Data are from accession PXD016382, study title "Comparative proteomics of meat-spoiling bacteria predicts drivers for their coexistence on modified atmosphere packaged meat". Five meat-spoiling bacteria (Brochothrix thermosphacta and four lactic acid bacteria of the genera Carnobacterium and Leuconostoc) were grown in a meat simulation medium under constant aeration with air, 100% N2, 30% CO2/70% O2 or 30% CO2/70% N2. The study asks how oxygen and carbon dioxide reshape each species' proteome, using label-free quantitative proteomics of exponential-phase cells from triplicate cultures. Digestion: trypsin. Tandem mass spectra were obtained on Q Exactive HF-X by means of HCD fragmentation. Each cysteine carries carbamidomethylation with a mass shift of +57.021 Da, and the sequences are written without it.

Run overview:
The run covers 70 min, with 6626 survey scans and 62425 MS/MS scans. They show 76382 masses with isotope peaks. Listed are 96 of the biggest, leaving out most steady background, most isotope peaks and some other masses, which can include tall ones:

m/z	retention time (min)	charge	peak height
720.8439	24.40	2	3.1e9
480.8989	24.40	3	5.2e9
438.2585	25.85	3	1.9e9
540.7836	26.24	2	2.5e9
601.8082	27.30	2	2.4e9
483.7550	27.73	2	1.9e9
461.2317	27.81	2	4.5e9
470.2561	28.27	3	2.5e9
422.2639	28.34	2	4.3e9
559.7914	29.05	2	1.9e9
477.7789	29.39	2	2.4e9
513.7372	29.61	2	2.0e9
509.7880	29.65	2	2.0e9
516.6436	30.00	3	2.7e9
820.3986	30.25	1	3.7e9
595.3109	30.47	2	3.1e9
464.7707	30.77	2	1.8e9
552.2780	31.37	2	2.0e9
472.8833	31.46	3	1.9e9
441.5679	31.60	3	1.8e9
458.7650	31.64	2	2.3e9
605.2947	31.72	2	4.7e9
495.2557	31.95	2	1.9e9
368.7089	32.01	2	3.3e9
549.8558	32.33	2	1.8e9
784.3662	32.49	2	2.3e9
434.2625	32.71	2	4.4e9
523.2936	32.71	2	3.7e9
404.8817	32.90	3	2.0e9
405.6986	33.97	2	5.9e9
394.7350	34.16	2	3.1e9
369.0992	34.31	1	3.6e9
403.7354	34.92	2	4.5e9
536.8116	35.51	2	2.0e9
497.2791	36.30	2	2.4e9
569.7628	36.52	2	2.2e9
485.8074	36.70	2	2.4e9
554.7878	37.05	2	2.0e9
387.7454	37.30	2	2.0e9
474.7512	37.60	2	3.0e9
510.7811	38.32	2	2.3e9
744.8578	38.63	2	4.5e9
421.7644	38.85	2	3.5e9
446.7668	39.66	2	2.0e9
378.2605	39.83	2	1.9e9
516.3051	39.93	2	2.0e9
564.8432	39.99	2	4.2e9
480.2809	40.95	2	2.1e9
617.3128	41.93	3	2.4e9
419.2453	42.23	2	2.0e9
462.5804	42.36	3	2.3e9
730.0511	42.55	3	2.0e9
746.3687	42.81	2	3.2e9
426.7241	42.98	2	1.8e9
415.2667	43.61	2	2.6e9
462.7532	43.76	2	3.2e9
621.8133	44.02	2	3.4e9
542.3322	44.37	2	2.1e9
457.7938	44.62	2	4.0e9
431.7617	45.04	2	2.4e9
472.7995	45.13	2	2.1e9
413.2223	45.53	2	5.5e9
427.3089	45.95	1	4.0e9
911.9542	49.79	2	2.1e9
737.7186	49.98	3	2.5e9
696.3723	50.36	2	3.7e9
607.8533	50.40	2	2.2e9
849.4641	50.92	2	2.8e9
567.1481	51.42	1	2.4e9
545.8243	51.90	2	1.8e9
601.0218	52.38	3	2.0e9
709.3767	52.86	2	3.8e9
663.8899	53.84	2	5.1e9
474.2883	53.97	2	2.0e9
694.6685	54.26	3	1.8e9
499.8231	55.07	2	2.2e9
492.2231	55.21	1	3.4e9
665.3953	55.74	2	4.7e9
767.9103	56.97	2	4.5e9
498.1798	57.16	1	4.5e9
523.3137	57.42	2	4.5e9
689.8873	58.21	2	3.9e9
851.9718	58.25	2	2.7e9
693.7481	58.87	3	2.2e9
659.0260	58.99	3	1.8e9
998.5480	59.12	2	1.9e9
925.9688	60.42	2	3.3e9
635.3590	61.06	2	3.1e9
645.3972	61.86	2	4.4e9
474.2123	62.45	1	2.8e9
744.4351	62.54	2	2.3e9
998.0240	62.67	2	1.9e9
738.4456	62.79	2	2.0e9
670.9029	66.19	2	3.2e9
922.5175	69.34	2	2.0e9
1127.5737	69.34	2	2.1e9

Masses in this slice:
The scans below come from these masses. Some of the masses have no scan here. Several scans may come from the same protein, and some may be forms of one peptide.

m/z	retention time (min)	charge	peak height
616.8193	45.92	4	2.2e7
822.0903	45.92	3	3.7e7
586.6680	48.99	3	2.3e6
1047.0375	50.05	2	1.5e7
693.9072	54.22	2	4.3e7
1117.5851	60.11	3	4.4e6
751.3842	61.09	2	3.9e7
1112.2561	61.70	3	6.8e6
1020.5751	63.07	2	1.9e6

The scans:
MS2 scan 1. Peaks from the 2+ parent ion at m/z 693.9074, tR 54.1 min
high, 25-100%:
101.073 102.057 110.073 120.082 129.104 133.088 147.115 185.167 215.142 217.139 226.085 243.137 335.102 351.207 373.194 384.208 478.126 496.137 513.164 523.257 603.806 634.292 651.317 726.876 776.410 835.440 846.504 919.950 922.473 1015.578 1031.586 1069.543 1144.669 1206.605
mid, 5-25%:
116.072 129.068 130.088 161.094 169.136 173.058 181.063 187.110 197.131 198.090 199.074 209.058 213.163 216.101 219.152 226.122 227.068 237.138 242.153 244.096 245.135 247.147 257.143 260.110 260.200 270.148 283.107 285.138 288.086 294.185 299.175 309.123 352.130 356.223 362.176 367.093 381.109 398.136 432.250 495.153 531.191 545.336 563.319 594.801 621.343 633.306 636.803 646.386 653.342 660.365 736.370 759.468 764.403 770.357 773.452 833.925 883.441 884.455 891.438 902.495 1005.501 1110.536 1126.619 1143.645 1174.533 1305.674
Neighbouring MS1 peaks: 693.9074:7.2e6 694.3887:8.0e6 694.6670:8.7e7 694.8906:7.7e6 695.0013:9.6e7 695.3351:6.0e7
Ion assignments: 101.073 [imm(Q)] | 102.057 [imm(E)] | 129.104 [y1-H2O] | 130.088 [y1-NH3] | 147.115 [y1] | 215.142 [a2] | 243.137 [b2] | 260.200 [y2] | 356.223 [b3] | 432.250 [y4] | 545.336 [y5] | 646.386 [y6] | 759.468 [y7] | 846.504 [y8] | 1031.586 [y10] | 1144.669 [y11]
Peptide call: LEIGQSITIGDLK (confident, 99%)
From: Large ribosomal subunit protein bL25 (rplY, A0AAW9JXA6)
Apparently also in the isolation window: ENGDDVFVHFSAIQGDGFK/3 at m/z 694.67, with 244.096 [b2] | 294.185 [y2] | 351.207 [y3] | 523.257 [y5] | 651.317 [y6] | 764.403 [y7] | 835.440 [y8] | 922.473 [y9] | 1069.543 [y10] | 1206.605 [y11] | 1305.674 [y12]

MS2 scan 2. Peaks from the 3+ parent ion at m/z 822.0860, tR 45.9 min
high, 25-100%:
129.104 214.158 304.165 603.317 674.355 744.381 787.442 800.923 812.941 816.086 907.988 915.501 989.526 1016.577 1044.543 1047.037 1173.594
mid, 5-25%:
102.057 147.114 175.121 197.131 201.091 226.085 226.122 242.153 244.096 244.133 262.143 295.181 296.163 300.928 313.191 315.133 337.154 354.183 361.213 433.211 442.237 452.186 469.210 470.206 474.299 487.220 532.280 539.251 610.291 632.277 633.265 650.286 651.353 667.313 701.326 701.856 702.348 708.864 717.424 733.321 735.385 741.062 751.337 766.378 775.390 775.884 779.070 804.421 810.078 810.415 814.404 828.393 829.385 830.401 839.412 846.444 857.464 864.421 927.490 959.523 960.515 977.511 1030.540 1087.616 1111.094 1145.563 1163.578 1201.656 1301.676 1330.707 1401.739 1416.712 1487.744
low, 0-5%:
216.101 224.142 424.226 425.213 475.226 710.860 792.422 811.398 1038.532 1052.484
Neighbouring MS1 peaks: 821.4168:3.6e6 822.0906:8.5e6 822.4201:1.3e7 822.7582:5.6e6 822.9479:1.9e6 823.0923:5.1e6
Ion assignments: 102.057 [a1] | 175.121 [y1] | 216.101 [a2] | 226.085 [b2-H2O] | 244.096 [b2] | 244.133 [int(KD)] | 304.165 [y2] | 354.183 [b3-H2O] | 433.211 [y3] | 469.210 [b4-H2O] | 487.220 [b4] | 532.280 [y4] | 603.317 [y5] | 632.277 [b5-H2O] | 633.265 [b5-NH3] | 650.286 [b5] | 651.353 [y11++] | 674.355 [y6] | 701.856 [b12-H2O++] | 702.348 [b12-NH3++] | 708.864 [y12++] | 710.860 [b12++] | 733.321 [b6-H2O] | 741.062 [y19+++] | 744.381 [y13++] | 751.337 [b6] | 766.378 [b13-H2O++] | 775.390 [b13++] | 779.070 [y20+++] | 787.442 [y7] | 800.923 [y14++] | 816.086 [parent-H2O+++] | 830.401 [b14-H2O++] | 839.412 [b14++] | 857.464 [y15++] | 864.421 [b7] | 907.988 [y16++] | 915.501 [y8] | 977.511 [b8] | 989.526 [y17++] | 1030.540 [b9-H2O] | 1038.532 [y18-NH3++] | 1044.543 [y9] | 1047.037 [y18++] | 1111.094 [y19++] | 1145.563 [b20++] | 1163.578 [b10] | 1173.594 [y10] | 1301.676 [y11] | 1416.712 [y12] | 1487.744 [y13]
Peptide call: ENKDYTILADKEEQIAAVEER (confident, 99%)
From: Large ribosomal subunit protein bL25 (rplY, A0AAW9JXA6)
Apparently also in the isolation window: QIAENAGLEGSVIVDK/2 at m/z 821.95, with 147.114 [y1] | 242.153 [b2] | 262.143 [y2] | 313.191 [b3] | 361.213 [y3] | 442.237 [b4] | 474.299 [y4] | 717.424 [y7] | 1016.577 [y10] | 1087.616 [y11] | 1201.656 [y12] | 1330.707 [y13] | 1401.739 [y14]

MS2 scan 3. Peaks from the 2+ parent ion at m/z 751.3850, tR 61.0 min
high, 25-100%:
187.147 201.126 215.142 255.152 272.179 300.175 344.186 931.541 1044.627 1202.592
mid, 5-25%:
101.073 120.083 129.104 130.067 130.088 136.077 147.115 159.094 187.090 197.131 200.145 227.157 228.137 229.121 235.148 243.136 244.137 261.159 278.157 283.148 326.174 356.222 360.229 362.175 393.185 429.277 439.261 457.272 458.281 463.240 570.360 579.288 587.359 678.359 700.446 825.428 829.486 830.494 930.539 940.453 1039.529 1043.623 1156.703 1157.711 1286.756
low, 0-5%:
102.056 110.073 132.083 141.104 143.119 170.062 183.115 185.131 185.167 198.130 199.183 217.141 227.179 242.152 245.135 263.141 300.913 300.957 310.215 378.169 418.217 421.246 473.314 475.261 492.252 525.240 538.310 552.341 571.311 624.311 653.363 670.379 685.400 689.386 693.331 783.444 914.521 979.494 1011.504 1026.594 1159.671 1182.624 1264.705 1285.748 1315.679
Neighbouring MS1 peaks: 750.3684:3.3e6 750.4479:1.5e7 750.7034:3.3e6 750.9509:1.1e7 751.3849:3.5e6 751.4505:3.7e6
Ion assignments: 120.083 [imm(F)] | 129.104 [y1-H2O] | 130.088 [y1-NH3] | 136.077 [imm(Y)] | 147.115 [y1] | 159.094 [imm(W)] | 272.179 [a2] | 278.157 [y2] | 300.175 [b2] | 362.175 [int(VDF)] | 378.169 [int(YVD)] | 393.185 [y3] | 463.240 [b3] | 492.252 [y4] | 525.240 [int(YVDF)] | 579.288 [y5] | 678.359 [y6] | 825.428 [y7] | 940.453 [y8] | 1039.529 [y9] | 1202.592 [y10] | 1315.679 [y11]
Peptide call: WIYVDFVSVDMK (confident, 99%)
From: Large ribosomal subunit protein bL25 (rplY, A0AAW9JXA6)
Apparently also in the isolation window: TLEILTELNIVNK/2 at m/z 750.45, with 215.142 [b2] | 261.159 [y2] | 344.186 [b3] | 360.229 [y3] | 457.272 [b4] | 473.314 [y4] | 570.360 [b5] | 587.359 [y5] | 700.446 [y6] | 829.486 [y7] | 930.539 [y8] | 1043.623 [y9] | 1156.703 [y10] | 1285.748 [y11]

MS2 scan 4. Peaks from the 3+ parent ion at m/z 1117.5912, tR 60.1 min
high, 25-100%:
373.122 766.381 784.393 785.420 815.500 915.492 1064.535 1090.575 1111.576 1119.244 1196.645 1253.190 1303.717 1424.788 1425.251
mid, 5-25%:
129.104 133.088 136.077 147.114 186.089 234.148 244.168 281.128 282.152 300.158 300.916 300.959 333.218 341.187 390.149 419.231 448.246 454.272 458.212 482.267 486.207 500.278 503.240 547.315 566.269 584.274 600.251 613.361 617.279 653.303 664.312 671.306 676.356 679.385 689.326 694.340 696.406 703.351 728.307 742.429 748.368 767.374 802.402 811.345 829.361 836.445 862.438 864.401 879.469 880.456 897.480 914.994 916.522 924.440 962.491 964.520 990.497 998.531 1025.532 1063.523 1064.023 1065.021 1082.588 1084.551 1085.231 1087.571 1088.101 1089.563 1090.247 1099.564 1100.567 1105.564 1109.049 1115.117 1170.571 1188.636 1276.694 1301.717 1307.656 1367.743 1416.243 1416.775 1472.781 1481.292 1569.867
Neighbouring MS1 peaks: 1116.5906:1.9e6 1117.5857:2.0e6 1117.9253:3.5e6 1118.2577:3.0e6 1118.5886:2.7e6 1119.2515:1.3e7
Ion assignments: 129.104 [y1-H2O] | 136.077 [imm(Y)] | 147.114 [y1] | 186.089 [b2] | 234.148 [y2] | 333.218 [y3] | 341.187 [int(PDK)] | 373.122 [b4-NH3] | 390.149 [b4] | 448.246 [y4] | 454.272 [int(PDKL)] | 486.207 [b5-NH3] | 503.240 [b5] | 547.315 [y5] | 600.251 [b6-NH3] | 617.279 [b6] | 676.356 [y6] | 679.385 [y12++] | 728.307 [b7-NH3] | 785.420 [y14++] | 829.361 [b8-NH3] | 914.994 [y17++] | 964.520 [y18++] | 1099.564 [y10-NH3] | 1111.576 [parent-H2O+++] | 1115.117 [y21++] | 1196.645 [y22++] | 1253.190 [y23++] | 1303.717 [y24++] | 1367.743 [y25++] | 1416.243 [y26-NH3++] | 1424.788 [y26++] | 1472.781 [y13] | 1481.292 [y27++] | 1569.867 [y14]
Peptide call: QGGM[Oxidation]LNQTLYSTLVSATPDKLPETIEVDVSK (confident, 99%)
From: Large ribosomal subunit protein bL25 (rplY, A0AAW9JXA6)

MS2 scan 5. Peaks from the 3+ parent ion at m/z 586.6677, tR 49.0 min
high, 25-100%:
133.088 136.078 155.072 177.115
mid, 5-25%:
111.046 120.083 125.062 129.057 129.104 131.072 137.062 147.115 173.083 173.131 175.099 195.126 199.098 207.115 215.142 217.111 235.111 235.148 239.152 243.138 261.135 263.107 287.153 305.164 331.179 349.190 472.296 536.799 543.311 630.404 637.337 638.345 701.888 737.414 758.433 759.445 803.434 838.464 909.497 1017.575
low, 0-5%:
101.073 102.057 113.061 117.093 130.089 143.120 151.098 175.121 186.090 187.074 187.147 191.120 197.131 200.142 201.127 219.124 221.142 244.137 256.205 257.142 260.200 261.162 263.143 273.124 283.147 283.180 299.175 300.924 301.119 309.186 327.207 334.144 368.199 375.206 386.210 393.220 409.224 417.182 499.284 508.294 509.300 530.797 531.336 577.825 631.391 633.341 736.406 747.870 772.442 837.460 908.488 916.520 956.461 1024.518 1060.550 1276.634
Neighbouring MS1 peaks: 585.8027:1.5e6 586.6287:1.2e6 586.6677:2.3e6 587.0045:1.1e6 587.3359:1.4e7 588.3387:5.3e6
Compared with scan 1, this peptide measures about 371.18 Da heavier. Shared peaks include scan 1's b2 and y1. Shifted by that mass: that scan's y2 to 631.391 (y5 here), y4 to 803.434 (y7 here), y5 to 916.520 (y8 here), y6 to 1017.575 (y9 here).
Ion assignments: 101.073 [imm(Q)] | 102.057 [imm(E)] | 129.104 [y1-H2O] | 130.089 [y1-NH3] | 147.115 [y1] | 215.142 [a2] | 243.138 [b2] | 261.162 [y2] | 393.220 [y7-H2O++] | 631.391 [y5] | 701.888 [y13++] | 758.433 [y14++] | 803.434 [y7] | 916.520 [y8] | 1017.575 [y9]
Peptide call: LEIGQSITIGDLKENK (probable, 90%)
From: Large ribosomal subunit protein bL25 (rplY, A0AAW9JXA6)
Apparently also in the isolation window: FDATVEVAYR/2 at m/z 585.80, with 175.121 [y1] | 263.107 [b2] | 334.144 [b3] | 409.224 [y3] | 508.294 [y4] | 637.337 [y5] | 736.406 [y6] | 837.460 [y7]

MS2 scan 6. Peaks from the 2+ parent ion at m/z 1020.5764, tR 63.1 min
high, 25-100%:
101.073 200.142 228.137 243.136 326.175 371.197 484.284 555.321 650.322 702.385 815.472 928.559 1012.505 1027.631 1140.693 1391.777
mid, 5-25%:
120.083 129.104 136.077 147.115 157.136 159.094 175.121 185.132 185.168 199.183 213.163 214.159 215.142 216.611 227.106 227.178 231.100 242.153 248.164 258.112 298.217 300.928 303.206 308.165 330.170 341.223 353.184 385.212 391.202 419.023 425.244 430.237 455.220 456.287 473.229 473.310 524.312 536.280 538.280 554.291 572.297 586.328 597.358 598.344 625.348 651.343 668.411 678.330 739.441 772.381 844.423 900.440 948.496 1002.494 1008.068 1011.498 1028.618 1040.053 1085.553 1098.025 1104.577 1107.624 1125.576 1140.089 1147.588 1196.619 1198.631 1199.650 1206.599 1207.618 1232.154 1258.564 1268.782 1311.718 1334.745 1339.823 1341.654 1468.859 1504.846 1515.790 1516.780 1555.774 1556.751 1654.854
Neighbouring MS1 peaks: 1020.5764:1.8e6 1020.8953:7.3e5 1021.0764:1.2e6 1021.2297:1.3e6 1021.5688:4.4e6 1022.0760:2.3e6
Ion assignments: 101.073 [imm(Q)] | 129.104 [y1-H2O] | 147.115 [y1] | 215.142 [a2] | 228.137 [int(AVG)] | 243.136 [b2] | 303.206 [y3] | 326.175 [b3-H2O] | 330.170 [int(TEV)] | 341.223 [int(QIV)] | 455.220 [b4-H2O] | 456.287 [y5-NH3] | 473.229 [b4] | 473.310 [y5] | 554.291 [b5-H2O] | 572.297 [b5] | 702.385 [y7] | 772.381 [b7] | 815.472 [y8] | 900.440 [b8] | 928.559 [y9] | 1027.631 [y10] | 1268.782 [y12] | 1468.859 [y14]
Peptide call: ELTEVEAQIVLINDAVGVK (confident, 99%)
From: Large ribosomal subunit protein bL25 (rplY, A0AAW9JXA6)

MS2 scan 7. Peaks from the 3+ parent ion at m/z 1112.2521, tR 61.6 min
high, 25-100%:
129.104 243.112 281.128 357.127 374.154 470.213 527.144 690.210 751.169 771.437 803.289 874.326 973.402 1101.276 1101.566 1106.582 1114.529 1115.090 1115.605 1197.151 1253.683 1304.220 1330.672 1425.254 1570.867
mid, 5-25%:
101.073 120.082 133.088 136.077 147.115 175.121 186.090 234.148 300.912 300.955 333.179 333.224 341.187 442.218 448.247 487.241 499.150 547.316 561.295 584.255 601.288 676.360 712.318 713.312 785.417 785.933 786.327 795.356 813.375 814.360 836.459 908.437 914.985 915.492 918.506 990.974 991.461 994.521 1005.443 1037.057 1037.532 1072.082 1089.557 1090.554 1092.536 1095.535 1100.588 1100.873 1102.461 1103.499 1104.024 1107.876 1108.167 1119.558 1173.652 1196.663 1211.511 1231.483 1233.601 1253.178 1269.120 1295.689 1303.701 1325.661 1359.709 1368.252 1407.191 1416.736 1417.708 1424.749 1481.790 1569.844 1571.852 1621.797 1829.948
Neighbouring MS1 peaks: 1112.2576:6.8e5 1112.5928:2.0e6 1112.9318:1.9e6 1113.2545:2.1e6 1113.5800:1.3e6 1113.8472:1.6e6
Relative to scan 4, this peptide measures about 16.02 Da lighter. The peaks in common include scan 4's y5, y6, y14, y14++, y17++, y22++, y23++ and y24++.
Ion assignments: 101.073 [a1] | 129.104 [y1-H2O] | 136.077 [imm(Y)] | 147.115 [y1] | 186.090 [b2] | 234.148 [y2] | 243.112 [b3] | 333.224 [y3] | 341.187 [int(PDK)] | 357.127 [b4-NH3] | 374.154 [b4] | 448.247 [y4] | 470.213 [b5-NH3] | 487.241 [b5] | 547.316 [y5] | 584.255 [b6-NH3] | 601.288 [b6] | 676.360 [y6] | 712.318 [b7-NH3] | 771.437 [y7-H2O] | 785.417 [y14++] | 813.375 [b8-NH3] | 914.985 [y17++] | 915.492 [y17++ isotope] | 1101.566 [b21-NH3++] | 1106.582 [parent-NH3+++] | 1115.090 [y21++] | 1196.663 [y22++] | 1253.178 [y23++] | 1303.701 [y24++] | 1424.749 [y26++] | 1569.844 [y14]
Peptide call: QGGMLNQTLYSTLVSATPDKLPETIEVDVSK (confident, 99%)
From: Large ribosomal subunit protein bL25 (rplY, A0AAW9JXA6)

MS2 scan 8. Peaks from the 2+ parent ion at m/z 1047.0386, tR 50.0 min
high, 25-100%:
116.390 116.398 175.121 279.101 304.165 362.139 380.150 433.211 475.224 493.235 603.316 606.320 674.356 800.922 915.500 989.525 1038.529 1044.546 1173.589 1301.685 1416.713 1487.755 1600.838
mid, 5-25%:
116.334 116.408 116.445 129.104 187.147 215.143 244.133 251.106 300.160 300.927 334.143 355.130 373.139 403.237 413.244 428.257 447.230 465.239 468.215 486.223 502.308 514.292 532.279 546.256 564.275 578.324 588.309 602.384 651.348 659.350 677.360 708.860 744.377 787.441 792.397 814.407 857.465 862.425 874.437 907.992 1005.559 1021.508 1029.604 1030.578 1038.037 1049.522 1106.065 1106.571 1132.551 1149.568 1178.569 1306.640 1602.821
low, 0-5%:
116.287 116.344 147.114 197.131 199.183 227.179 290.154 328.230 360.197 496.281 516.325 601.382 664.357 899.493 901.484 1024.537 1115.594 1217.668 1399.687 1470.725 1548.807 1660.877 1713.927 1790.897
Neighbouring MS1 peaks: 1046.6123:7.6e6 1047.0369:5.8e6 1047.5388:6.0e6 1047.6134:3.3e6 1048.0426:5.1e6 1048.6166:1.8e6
Against scan 2, the neutral mass is about 371.17 Da lighter. The peaks in common include scan 2's y12, y12++, y13, y13++, y14++, y15++, y16++ and y17++. Moved by the same mass: that scan's b7 to 493.235 (b4 here).
Ion assignments: 175.121 [y1] | 187.147 [int(TI-CO)] | 197.131 [int(TI-H2O)] | 199.183 [int(IL-CO)] | 215.143 [int(TI)] | 227.179 [int(IL)] | 244.133 [int(DK)] | 251.106 [a2] | 279.101 [b2] | 300.160 [int(LAD)] | 304.165 [y2] | 328.230 [int(TIL)] | 362.139 [b3-H2O] | 380.150 [b3] | 413.244 [int(ILAD)] | 428.257 [int(LADK)] | 433.211 [y3] | 465.239 [a4] | 475.224 [b4-H2O] | 493.235 [b4] | 532.279 [y4] | 578.324 [a5] | 588.309 [b5-H2O] | 603.316 [y5] | 606.320 [b5] | 651.348 [y11++] | 659.350 [b6-H2O] | 674.356 [y6] | 677.360 [b6] | 708.860 [y12++] | 744.377 [y13++] | 787.441 [y7] | 800.922 [y14++] | 857.465 [y15++] | 907.992 [y16++] | 915.500 [y8] | 989.525 [y17++] | 1038.037 [parent-H2O++] | 1038.529 [parent-NH3++] | 1044.546 [y9] | 1049.522 [b9] | 1173.589 [y10] | 1178.569 [b10] | 1301.685 [y11] | 1306.640 [b11] | 1399.687 [y12-NH3] | 1416.713 [y12] | 1470.725 [y13-NH3] | 1487.755 [y13] | 1600.838 [y14] | 1660.877 [b15] | 1713.927 [y15]
Peptide call: DYTILADKEEQIAAVEER (confident, 99%)
From: Large ribosomal subunit protein bL25 (rplY, A0AAW9JXA6)

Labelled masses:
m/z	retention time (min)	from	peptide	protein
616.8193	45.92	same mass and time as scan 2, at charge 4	ENKDYTILADKEEQIAAVEER	rplY
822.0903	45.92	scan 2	ENKDYTILADKEEQIAAVEER	rplY
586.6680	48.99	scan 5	LEIGQSITIGDLKENK	rplY
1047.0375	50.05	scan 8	DYTILADKEEQIAAVEER	rplY
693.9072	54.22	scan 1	LEIGQSITIGDLK	rplY
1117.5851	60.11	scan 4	QGGM[Oxidation]LNQTLYSTLVSATPDKLPETIEVDVSK	rplY
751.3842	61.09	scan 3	WIYVDFVSVDMK	rplY
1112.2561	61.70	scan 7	QGGMLNQTLYSTLVSATPDKLPETIEVDVSK	rplY
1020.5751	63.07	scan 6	ELTEVEAQIVLINDAVGVK	rplY

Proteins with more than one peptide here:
- Scans 1, 2, 3, 4, 5, 6, 7 and 8: 7 peptides of Large ribosomal subunit protein bL25 (rplY, A0AAW9JXA6). These scans cover residues 86-181 of its 196 residues.